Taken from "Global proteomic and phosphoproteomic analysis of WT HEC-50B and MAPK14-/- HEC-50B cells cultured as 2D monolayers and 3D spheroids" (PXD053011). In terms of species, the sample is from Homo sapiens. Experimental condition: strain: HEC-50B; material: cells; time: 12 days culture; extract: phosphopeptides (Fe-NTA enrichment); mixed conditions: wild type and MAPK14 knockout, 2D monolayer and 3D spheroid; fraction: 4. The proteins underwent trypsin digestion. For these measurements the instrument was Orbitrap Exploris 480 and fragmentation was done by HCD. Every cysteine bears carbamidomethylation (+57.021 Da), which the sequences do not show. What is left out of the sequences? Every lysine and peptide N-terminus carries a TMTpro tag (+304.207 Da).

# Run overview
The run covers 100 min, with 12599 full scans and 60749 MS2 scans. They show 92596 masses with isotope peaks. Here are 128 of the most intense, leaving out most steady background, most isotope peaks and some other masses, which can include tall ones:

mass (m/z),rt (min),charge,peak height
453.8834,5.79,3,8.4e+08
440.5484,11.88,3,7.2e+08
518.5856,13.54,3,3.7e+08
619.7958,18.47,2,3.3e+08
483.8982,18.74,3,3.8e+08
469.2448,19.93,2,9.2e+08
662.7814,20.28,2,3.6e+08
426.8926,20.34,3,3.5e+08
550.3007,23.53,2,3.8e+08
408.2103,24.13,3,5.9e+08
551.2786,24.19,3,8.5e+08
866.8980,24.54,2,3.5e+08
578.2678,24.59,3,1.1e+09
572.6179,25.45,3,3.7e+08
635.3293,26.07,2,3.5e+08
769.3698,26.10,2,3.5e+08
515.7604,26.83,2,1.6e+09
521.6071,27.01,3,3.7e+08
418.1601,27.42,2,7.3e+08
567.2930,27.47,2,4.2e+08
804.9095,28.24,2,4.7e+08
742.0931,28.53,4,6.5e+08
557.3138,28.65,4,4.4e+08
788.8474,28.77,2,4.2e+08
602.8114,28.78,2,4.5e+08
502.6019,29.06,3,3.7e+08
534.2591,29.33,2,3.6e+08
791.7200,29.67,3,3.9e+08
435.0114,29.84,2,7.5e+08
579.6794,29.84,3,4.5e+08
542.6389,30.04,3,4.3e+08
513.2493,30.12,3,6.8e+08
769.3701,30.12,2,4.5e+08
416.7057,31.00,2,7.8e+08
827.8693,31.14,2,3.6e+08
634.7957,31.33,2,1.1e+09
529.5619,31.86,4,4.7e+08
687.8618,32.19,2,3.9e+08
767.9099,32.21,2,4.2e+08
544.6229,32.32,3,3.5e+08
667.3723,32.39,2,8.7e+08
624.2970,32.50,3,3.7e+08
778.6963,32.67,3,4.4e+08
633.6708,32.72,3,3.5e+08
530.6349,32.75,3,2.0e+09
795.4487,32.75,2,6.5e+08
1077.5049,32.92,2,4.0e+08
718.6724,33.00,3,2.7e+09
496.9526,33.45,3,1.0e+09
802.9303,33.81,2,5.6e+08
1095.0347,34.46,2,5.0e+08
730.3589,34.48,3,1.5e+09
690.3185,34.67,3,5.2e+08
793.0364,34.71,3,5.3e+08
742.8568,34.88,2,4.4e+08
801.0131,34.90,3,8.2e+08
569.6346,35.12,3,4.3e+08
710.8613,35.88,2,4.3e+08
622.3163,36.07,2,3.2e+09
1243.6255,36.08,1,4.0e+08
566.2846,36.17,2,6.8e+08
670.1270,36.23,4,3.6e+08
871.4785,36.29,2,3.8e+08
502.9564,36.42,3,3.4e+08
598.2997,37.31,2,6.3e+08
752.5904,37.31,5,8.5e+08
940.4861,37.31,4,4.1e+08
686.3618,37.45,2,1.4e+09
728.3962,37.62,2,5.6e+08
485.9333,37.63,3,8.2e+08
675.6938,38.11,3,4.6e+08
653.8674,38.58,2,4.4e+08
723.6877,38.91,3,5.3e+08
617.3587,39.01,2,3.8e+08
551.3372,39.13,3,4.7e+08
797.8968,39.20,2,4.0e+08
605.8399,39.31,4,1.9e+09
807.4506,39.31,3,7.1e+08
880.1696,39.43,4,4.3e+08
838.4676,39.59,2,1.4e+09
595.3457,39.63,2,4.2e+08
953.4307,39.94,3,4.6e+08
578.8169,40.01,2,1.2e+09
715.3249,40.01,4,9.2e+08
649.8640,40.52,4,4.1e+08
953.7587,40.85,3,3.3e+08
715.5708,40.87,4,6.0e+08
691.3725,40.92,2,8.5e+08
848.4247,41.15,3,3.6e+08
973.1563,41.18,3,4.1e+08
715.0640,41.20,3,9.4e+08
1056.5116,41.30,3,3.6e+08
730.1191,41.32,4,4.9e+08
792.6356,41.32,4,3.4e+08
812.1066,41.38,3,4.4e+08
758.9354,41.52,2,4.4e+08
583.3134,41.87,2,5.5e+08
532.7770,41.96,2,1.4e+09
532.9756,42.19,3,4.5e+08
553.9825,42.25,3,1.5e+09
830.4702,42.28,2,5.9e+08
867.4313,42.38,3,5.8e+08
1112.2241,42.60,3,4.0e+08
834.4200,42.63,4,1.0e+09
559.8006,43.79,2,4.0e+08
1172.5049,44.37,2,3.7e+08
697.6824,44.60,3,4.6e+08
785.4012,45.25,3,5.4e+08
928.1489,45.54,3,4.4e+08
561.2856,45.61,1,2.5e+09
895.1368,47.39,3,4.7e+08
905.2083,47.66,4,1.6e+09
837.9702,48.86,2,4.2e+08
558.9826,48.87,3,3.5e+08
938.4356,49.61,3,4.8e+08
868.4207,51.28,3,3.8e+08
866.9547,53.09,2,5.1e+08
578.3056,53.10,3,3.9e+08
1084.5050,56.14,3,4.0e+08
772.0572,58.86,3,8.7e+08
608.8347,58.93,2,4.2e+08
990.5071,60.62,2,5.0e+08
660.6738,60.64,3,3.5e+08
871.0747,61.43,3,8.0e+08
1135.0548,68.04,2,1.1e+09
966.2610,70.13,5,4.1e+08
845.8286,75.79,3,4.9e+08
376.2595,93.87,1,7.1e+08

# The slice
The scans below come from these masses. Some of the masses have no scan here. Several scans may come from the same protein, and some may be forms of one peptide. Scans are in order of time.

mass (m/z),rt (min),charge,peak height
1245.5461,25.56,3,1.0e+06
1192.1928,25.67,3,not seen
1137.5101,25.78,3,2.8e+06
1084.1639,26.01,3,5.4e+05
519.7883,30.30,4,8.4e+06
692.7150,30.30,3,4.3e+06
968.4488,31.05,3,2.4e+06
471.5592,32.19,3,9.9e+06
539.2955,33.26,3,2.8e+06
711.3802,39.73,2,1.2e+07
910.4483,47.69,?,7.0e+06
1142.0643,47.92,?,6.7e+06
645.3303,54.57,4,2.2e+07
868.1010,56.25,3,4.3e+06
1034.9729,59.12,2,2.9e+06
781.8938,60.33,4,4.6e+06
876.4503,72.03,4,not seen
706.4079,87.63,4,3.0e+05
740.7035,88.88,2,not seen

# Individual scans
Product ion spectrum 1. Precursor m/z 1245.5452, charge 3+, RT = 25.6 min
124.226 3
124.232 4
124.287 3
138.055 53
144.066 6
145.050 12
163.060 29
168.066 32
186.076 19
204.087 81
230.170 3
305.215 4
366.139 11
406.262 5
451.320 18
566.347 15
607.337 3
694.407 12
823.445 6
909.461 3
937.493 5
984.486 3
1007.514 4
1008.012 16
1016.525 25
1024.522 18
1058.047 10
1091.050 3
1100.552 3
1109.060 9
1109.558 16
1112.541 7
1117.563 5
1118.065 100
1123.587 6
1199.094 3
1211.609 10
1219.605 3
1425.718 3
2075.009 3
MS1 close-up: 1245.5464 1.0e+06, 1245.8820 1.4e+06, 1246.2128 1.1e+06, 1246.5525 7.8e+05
Labelled peaks: [(1118.065, "Y1++"), (204.087, "oxonium HexNAc"), (138.055, "oxonium HexNAc fragment"), (168.066, "oxonium HexNAc-2H2O"), (1016.525, "Y0++"), (186.076, "oxonium HexNAc-H2O"), (451.320, "y1"), (1024.522, "y6"), (566.347, "y2"), (694.407, "y3"), (366.139, "oxonium HexHexNAc"), (1123.587, "y7"), (823.445, "y4"), (144.066, "oxonium HexNAc fragment"), (937.493, "y5"), (406.262, "b1"), (305.215, "tag ion"), (909.461, "b6"), (1219.605, "Y2++"), (607.337, "b3"), (1425.718, "y10")]
Possible sequences:
* TSN[+1702.5813]SSQVSNEQDK 0.90
Source protein: Transport and Golgi organization protein 1 homolog (MIA3, Q5JRA6)

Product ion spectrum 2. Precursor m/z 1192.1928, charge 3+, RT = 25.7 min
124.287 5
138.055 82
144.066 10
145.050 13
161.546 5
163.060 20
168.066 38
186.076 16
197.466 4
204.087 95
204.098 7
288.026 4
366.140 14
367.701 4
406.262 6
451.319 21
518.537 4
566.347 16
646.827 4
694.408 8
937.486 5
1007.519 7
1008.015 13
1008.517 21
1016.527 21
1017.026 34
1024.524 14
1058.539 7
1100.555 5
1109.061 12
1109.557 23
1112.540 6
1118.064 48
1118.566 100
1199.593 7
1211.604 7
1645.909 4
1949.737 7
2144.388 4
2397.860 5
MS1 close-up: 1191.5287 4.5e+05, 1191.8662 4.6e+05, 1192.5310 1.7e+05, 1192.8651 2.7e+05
Labelled peaks: [(1118.566, "Y1++ M+1"), (204.087, "oxonium HexNAc"), (138.055, "oxonium HexNAc fragment"), (1118.064, "Y1++"), (168.066, "oxonium HexNAc-2H2O"), (1017.026, "Y0++ M+1"), (1008.517, "b7"), (451.319, "y1"), (1016.527, "Y0++"), (566.347, "y2"), (186.076, "oxonium HexNAc-H2O"), (1024.524, "y6"), (366.140, "oxonium HexHexNAc"), (144.066, "oxonium HexNAc fragment"), (694.408, "y3"), (406.262, "b1"), (937.486, "y5")]
Possible sequences:
* TSN[+1540.5285]SSQVSNEQDK via the M+2 peak 0.90
Source protein: Transport and Golgi organization protein 1 homolog (MIA3, Q5JRA6)

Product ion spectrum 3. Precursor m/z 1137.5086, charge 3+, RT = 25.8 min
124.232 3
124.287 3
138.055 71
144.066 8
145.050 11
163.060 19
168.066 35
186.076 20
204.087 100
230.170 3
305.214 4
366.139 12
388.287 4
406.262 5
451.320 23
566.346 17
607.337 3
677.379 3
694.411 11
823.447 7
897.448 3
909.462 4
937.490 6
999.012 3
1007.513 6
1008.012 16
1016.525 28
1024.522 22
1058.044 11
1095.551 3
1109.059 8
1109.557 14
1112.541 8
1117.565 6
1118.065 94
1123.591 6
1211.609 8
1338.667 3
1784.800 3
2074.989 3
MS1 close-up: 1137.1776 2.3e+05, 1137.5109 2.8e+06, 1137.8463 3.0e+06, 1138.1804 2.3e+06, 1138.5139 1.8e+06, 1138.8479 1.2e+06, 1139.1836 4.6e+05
Labelled peaks: [(204.087, "oxonium HexNAc"), (1118.065, "Y1++"), (138.055, "oxonium HexNAc fragment"), (168.066, "oxonium HexNAc-2H2O"), (1016.525, "Y0++"), (451.320, "y1"), (1024.522, "y6"), (186.076, "oxonium HexNAc-H2O"), (566.346, "y2"), (366.139, "oxonium HexHexNAc"), (694.411, "y3"), (144.066, "oxonium HexNAc fragment"), (823.447, "y4"), (937.490, "y5"), (1123.591, "y7"), (406.262, "b1"), (909.462, "b6"), (305.214, "tag ion"), (607.337, "b3"), (677.379, "y3-NH3"), (1095.551, "b8")]
Possible sequences:
* TSN[+1378.4757]SSQVSNEQDK 0.90
Source protein: Transport and Golgi organization protein 1 homolog (MIA3, Q5JRA6)

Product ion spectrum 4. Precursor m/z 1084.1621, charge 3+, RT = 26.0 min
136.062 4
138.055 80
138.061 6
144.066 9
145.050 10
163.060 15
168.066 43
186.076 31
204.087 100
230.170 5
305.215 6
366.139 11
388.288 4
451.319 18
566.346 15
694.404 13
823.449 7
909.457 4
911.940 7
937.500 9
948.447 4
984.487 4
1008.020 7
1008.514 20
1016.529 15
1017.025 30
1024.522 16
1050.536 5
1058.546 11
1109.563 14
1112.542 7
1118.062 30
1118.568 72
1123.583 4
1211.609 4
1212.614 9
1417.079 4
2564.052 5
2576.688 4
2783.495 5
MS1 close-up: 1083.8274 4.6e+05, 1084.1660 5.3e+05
Labelled peaks: [(204.087, "oxonium HexNAc"), (138.055, "oxonium HexNAc fragment"), (1118.568, "Y1++ M+1"), (168.066, "oxonium HexNAc-2H2O"), (186.076, "oxonium HexNAc-H2O"), (1017.025, "Y0++ M+1"), (1118.062, "Y1++"), (451.319, "y1"), (1024.522, "y6"), (566.346, "y2"), (1016.529, "Y0++"), (694.404, "y3"), (366.139, "oxonium HexHexNAc"), (144.066, "oxonium HexNAc fragment"), (823.449, "y4"), (305.215, "tag ion"), (909.457, "b6"), (1123.583, "y7")]
Possible sequences:
* TSN[+1216.4229]SSQVSNEQDK via the M+2 peak 0.90
Source protein: Transport and Golgi organization protein 1 homolog (MIA3, Q5JRA6)

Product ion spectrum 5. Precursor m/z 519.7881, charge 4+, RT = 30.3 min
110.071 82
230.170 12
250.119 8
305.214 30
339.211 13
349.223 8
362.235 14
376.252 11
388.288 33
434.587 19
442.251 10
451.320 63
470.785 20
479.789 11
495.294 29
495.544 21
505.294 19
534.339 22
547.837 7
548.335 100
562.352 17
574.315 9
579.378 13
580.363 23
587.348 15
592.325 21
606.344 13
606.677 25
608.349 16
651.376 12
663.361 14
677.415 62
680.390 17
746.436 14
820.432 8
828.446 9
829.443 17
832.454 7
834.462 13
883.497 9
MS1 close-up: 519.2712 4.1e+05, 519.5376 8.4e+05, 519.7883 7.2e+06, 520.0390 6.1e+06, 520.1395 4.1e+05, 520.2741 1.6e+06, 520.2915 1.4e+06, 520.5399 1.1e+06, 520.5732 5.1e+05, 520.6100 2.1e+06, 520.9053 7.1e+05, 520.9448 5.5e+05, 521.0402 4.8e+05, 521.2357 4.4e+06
Labelled peaks: [(548.335, "b5++"), (110.071, "imm. H"), (451.320, "y1"), (677.415, "y3"), (305.214, "tag ion"), (495.294, "precursor-H3PO4++++"), (580.363, "y2"), (495.544, "precursor-H3PO4++++ M+1"), (592.325, "b3"), (505.294, "b2"), (562.352, "y2-H2O"), (608.349, "b6-NH3++"), (746.436, "y4-H3PO4"), (663.361, "b4"), (339.211, "y3++"), (651.376, "b7-H3PO4++"), (376.252, "b1"), (442.251, "y5-H3PO4++"), (883.497, "y5-H3PO4"), (574.315, "b3-H2O")]
Possible sequences:
* AESAKHS[+79.9663]PEK 0.99
Source protein: TBC1 domain family member 8B (TBC1D8B, Q0IIM8)

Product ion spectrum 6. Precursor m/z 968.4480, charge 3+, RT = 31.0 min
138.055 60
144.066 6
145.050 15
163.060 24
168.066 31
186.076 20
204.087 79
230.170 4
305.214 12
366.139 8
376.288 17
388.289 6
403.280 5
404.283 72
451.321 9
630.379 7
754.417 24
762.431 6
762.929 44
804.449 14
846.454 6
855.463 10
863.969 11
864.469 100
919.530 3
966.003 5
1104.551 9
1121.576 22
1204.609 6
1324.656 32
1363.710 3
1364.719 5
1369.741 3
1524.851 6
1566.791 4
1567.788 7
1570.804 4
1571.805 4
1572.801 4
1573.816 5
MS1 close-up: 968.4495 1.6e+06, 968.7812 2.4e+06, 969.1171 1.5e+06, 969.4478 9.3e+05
Labelled peaks: [(864.469, "Y1++"), (204.087, "oxonium HexNAc"), (404.283, "b1"), (138.055, "oxonium HexNAc fragment"), (762.929, "Y0++"), (168.066, "oxonium HexNAc-2H2O"), (1121.576, "y7"), (186.076, "oxonium HexNAc-H2O"), (376.288, "a1"), (305.214, "tag ion"), (1104.551, "y7-NH3"), (451.321, "y1"), (366.139, "oxonium HexHexNAc"), (630.379, "b3"), (144.066, "oxonium HexNAc fragment"), (1524.851, "Y0"), (846.454, "b5"), (966.003, "Y2++")]
Possible sequences:
* VPESENN[+1378.4757]K 0.90
Source protein: Transport and Golgi organization protein 1 homolog (MIA3, Q5JRA6)

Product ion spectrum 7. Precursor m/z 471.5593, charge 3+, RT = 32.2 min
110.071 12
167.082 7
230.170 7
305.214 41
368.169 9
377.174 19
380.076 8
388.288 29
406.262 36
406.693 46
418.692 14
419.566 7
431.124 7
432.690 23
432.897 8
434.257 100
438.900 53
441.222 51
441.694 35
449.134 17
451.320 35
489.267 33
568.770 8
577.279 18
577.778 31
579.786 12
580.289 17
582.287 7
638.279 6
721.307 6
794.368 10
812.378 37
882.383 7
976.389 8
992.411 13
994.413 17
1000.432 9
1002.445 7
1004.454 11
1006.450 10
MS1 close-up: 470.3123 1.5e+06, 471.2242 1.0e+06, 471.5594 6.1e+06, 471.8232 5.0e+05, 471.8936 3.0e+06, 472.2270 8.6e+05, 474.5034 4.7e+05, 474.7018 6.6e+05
Labelled peaks: no ion series assigned
Possible sequences: unidentified

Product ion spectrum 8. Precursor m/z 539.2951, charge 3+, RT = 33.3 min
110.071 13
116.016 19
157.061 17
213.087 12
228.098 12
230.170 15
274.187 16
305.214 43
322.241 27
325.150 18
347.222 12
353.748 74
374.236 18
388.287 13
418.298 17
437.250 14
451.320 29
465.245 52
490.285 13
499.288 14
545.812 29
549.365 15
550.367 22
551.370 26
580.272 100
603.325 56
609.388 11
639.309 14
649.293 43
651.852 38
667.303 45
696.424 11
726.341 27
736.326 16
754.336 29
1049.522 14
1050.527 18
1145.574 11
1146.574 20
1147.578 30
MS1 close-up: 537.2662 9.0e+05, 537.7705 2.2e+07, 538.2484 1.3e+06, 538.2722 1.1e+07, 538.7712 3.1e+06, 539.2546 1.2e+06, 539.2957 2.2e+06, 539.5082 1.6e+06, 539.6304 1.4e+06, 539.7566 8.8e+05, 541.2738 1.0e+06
Labelled peaks: [(305.214, "tag ion"), (451.320, "y1"), (418.298, "b1"), (110.071, "imm. H"), (696.424, "y4"), (609.388, "y3")]
Possible sequences:
* LHS[+79.9663]PTSSAK 0.90
Source protein: TBC1 domain family member 8B (TBC1D8B, Q0IIM8)

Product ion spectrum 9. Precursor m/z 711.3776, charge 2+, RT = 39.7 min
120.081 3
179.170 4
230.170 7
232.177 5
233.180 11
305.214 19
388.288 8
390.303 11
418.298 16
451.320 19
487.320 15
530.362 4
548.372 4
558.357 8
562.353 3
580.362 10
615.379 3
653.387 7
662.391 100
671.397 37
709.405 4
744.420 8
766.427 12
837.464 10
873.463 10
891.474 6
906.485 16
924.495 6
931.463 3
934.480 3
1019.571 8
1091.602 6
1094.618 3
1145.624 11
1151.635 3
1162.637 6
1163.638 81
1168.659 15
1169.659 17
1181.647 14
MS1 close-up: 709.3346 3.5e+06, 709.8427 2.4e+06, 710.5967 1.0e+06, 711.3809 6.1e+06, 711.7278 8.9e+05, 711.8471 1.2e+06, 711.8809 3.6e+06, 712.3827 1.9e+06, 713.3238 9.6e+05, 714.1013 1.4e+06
Labelled peaks: [(662.391, "precursor-H3PO4++"), (305.214, "tag ion"), (451.320, "y1"), (906.485, "y6-H3PO4"), (418.298, "b1"), (487.320, "b2-H3PO4"), (766.427, "y4"), (390.303, "a1"), (837.464, "y5"), (873.463, "b6-H3PO4"), (580.362, "y2"), (744.420, "b5-H3PO4"), (558.357, "b3-H3PO4"), (562.353, "y2-H2O")]
Possible sequences:
* LS[+79.9663]AADEK 0.99
Source protein: Transport and Golgi organization protein 1 homolog (MIA3, Q5JRA6)

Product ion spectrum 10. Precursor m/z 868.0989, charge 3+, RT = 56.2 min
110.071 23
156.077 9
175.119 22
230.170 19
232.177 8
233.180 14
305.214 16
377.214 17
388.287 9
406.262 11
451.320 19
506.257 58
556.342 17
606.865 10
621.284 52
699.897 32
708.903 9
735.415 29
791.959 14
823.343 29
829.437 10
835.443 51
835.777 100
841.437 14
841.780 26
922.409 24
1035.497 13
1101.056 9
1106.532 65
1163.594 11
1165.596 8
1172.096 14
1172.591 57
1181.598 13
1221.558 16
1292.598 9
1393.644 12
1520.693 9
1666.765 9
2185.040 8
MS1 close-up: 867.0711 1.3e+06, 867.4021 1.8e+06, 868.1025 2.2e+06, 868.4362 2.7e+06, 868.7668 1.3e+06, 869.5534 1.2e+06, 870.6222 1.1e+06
Labelled peaks: [(835.777, "precursor-H3PO4+++ M+1"), (1106.532, "y10"), (506.257, "y4"), (621.284, "y5"), (835.443, "precursor-H3PO4+++"), (699.897, "b8-H3PO4++"), (823.343, "y7"), (735.415, "b9-H3PO4++"), (922.409, "y8"), (175.119, "y1"), (377.214, "y3"), (556.342, "b5-H3PO4++"), (305.214, "tag ion"), (1221.558, "y11"), (791.959, "b10-H3PO4++"), (1035.497, "y9"), (1393.644, "y13"), (406.262, "b1"), (606.865, "b6-H3PO4++"), (1292.598, "y12"), (1666.765, "y16-H3PO4"), (1165.596, "b17-H3PO4++")]
Possible sequences:
* TKFGS[+79.9663]TADALVSDDETTR 0.95
Source protein: Transport and Golgi organization protein 1 homolog (MIA3, Q5JRA6)

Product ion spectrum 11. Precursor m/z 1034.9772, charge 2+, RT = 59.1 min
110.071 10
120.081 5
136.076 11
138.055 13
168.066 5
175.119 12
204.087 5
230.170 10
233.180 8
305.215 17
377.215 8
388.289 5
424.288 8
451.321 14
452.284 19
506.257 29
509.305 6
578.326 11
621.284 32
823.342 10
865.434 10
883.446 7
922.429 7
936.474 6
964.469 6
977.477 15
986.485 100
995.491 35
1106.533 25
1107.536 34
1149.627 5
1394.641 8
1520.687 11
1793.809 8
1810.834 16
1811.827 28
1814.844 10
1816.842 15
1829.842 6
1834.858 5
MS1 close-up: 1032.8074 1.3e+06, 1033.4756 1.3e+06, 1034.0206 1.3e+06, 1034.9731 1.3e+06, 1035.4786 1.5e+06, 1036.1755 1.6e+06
Against scan 10, this peptide measures about 533.34 Da lighter. Shared peaks include that scan's y1, y3, y4, y5, y7 and y10.
Labelled peaks: [(1107.536, "y10 M+1"), (621.284, "y5"), (506.257, "y4"), (1106.533, "y10"), (452.284, "b1"), (305.215, "tag ion"), (175.119, "y1"), (578.326, "b3-H3PO4"), (865.434, "b6-H3PO4"), (823.342, "y7"), (424.288, "a1"), (377.215, "y3"), (509.305, "b2"), (936.474, "b7-H3PO4"), (120.081, "imm. F")]
Possible sequences:
* FGS[+79.9663]TADALVSDDETTR 0.90
* FGST[+79.9663]ADALVSDDETTR 0.05
Source protein: Transport and Golgi organization protein 1 homolog (MIA3, Q5JRA6)

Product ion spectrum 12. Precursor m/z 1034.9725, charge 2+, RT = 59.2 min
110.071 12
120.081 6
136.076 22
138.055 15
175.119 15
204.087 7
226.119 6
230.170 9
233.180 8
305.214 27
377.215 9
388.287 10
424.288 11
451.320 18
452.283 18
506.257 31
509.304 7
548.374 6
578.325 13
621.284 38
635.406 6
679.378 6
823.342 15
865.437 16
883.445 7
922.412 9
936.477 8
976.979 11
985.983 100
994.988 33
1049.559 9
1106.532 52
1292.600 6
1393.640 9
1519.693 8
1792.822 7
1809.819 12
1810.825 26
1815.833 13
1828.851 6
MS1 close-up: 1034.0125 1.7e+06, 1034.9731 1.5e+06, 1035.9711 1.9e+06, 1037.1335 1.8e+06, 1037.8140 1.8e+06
Same precursor as scan 11 and at about the same time. Recurring here: that scan's b1, b2, y1, y3, y4, y5, y7 and y10.
Labelled peaks: [(985.983, "precursor-H3PO4++"), (1106.532, "y10"), (621.284, "y5"), (506.257, "y4"), (305.214, "tag ion"), (452.283, "b1"), (865.437, "b6-H3PO4"), (823.342, "y7"), (175.119, "y1"), (578.325, "b3-H3PO4"), (424.288, "a1"), (1393.640, "y13"), (377.215, "y3"), (1049.559, "b8-H3PO4"), (922.412, "y8"), (936.477, "b7-H3PO4"), (1519.693, "y15-H3PO4"), (509.304, "b2"), (120.081, "imm. F"), (679.378, "b4-H3PO4"), (1292.600, "y12")]
Possible sequences:
* FGS[+79.9663]TADALVSDDETTR 0.98
Source protein: Transport and Golgi organization protein 1 homolog (MIA3, Q5JRA6)

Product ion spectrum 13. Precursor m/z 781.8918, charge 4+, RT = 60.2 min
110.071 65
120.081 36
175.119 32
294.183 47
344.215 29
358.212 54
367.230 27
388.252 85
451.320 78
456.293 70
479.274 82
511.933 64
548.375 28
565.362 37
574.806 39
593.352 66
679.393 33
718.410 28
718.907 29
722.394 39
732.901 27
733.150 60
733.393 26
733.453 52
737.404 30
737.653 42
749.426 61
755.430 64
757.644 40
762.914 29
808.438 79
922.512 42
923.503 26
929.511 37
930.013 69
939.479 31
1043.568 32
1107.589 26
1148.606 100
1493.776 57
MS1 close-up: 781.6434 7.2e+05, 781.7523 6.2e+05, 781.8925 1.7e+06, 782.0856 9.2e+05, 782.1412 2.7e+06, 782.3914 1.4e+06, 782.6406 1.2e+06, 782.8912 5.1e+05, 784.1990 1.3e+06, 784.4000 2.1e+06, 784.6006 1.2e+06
Labelled peaks: [(1148.606, "y10"), (456.293, "y4"), (593.352, "y5"), (110.071, "imm. H"), (1493.776, "y13"), (358.212, "b4-H3PO4++"), (294.183, "b3-H3PO4++"), (922.512, "y8"), (574.806, "y10++"), (722.394, "y6"), (120.081, "imm. F"), (175.119, "y1"), (1107.589, "y20-H3PO4++")]
Possible sequences:
* RGS[+79.9663]QPSTPRLS[+79.9663]PTFPESIEHPLAR 0.70
* RGS[+79.9663]QPST[+79.9663]PRLSPTFPESIEHPLAR 0.10
* RGS[+79.9663]QPS[+79.9663]TPRLSPTFPESIEHPLAR 0.05
* anything else 0.15
Source protein: RNA-binding E3 ubiquitin-protein ligase MEX3C (MEX3C, Q5U5Q3)

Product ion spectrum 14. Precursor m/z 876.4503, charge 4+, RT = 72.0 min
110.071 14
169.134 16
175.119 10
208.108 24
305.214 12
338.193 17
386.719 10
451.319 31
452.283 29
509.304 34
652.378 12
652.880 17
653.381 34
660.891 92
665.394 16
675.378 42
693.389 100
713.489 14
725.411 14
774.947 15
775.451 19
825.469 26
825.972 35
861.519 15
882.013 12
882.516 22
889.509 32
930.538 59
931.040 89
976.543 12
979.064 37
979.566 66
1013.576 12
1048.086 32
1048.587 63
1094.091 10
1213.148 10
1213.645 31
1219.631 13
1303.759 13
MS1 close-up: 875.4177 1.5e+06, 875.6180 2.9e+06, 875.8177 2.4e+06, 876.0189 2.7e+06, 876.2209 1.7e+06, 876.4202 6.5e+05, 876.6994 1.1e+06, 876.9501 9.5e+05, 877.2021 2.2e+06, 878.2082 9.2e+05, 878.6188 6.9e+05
Labelled peaks: [(693.389, "b4"), (660.891, "y12++"), (931.040, "y17++ M+1"), (979.566, "y18++ M+1"), (930.538, "y17++"), (675.378, "b4-H2O"), (979.064, "y18++"), (825.972, "y15++ M+1"), (509.304, "b2"), (889.509, "b6"), (452.283, "b1"), (825.469, "y15++"), (882.516, "y16++ M+1"), (775.451, "y14++ M+1"), (652.880, "y12-NH3++ M+1"), (665.394, "a4"), (861.519, "a6"), (774.947, "y14++"), (725.411, "y13++"), (1219.631, "b10"), (1303.759, "y12-NH3"), (882.013, "y16++"), (1013.576, "y19-H3PO4++"), (305.214, "tag ion"), (976.543, "b7"), (652.378, "y12-NH3++"), (175.119, "y1")]
Possible sequences:
* FGPSPVSGGECS[+79.9663]PPLTVEPPVRPLSATLNR 0.99
Source protein: Transport and Golgi organization protein 1 homolog (MIA3, Q5JRA6)

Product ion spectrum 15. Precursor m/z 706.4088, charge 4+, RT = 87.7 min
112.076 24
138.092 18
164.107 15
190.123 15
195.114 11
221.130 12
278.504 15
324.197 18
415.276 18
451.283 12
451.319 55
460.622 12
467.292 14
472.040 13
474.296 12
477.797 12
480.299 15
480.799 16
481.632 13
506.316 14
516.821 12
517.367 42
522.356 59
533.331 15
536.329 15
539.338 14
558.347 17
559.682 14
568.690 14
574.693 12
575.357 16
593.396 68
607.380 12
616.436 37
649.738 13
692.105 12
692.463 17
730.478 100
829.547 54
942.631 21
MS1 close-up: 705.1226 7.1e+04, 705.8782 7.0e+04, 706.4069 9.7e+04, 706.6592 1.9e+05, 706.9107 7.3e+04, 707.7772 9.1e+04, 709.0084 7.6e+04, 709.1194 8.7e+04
Labelled peaks: [(730.478, "b4"), (593.396, "y3"), (522.356, "y2"), (451.319, "y1"), (829.547, "b5"), (517.367, "b2"), (616.436, "b3"), (942.631, "b6"), (692.463, "y4")]
Possible sequences:
* VLVNVLTSDQTEDVLEAVAAK 0.90
Source protein: Sorting nexin-17 (SNX17, Q15036)

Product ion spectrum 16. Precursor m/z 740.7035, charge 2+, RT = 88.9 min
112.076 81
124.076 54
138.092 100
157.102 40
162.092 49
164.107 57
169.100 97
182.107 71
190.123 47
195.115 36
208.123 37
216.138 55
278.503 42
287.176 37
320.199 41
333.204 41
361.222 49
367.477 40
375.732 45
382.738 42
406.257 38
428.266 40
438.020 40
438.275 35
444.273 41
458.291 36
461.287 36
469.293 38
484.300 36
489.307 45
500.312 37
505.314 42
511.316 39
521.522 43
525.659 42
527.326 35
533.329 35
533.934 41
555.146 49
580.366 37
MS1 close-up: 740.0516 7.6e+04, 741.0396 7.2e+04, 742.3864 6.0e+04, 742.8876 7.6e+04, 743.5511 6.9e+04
Labelled peaks: no ion series assigned
Possible sequences: none found

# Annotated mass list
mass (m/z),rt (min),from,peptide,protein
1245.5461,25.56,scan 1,TSN[+1702.5813]SSQVSNEQDK,MIA3
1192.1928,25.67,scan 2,TSN[+1540.5285]SSQVSNEQDK via the M+2 peak,MIA3
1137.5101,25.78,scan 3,TSN[+1378.4757]SSQVSNEQDK,MIA3
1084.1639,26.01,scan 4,TSN[+1216.4229]SSQVSNEQDK via the M+2 peak,MIA3
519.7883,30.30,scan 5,AESAKHS[+79.9663]PEK,TBC1D8B
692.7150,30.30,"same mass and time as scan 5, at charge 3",AESAKHS[+79.9663]PEK,TBC1D8B
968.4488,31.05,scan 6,VPESENN[+1378.4757]K,MIA3
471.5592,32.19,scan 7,not assigned,-
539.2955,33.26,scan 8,LHS[+79.9663]PTSSAK,TBC1D8B
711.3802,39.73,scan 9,LS[+79.9663]AADEK,MIA3
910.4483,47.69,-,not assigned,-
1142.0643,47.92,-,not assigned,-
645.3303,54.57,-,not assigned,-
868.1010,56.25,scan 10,TKFGS[+79.9663]TADALVSDDETTR,MIA3
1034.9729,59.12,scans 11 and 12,FGS[+79.9663]TADALVSDDETTR,MIA3
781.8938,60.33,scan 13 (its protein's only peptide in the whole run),RGS[+79.9663]QPSTPRLS[+79.9663]PTFPESIEHPLAR (site uncertain),MEX3C (rests on one peptide)
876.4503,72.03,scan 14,FGPSPVSGGECS[+79.9663]PPLTVEPPVRPLSATLNR,MIA3
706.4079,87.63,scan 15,VLVNVLTSDQTEDVLEAVAAK,SNX17
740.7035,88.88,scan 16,not assigned,-

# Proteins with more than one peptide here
- Scans 1, 2, 3, 4, 6, 9, 10, 11, 12 and 14: 6 peptides of Transport and Golgi organization protein 1 homolog (MIA3, Q5JRA6). These scans cover residues 240-260, 277-294, 1552-1558 and 1667-1696 of its 1907 residues.
- Scans 5 and 8: 2 peptides of TBC1 domain family member 8B (TBC1D8B, Q0IIM8). These scans cover residues 947-956 and 1033-1041 of its 1120 residues.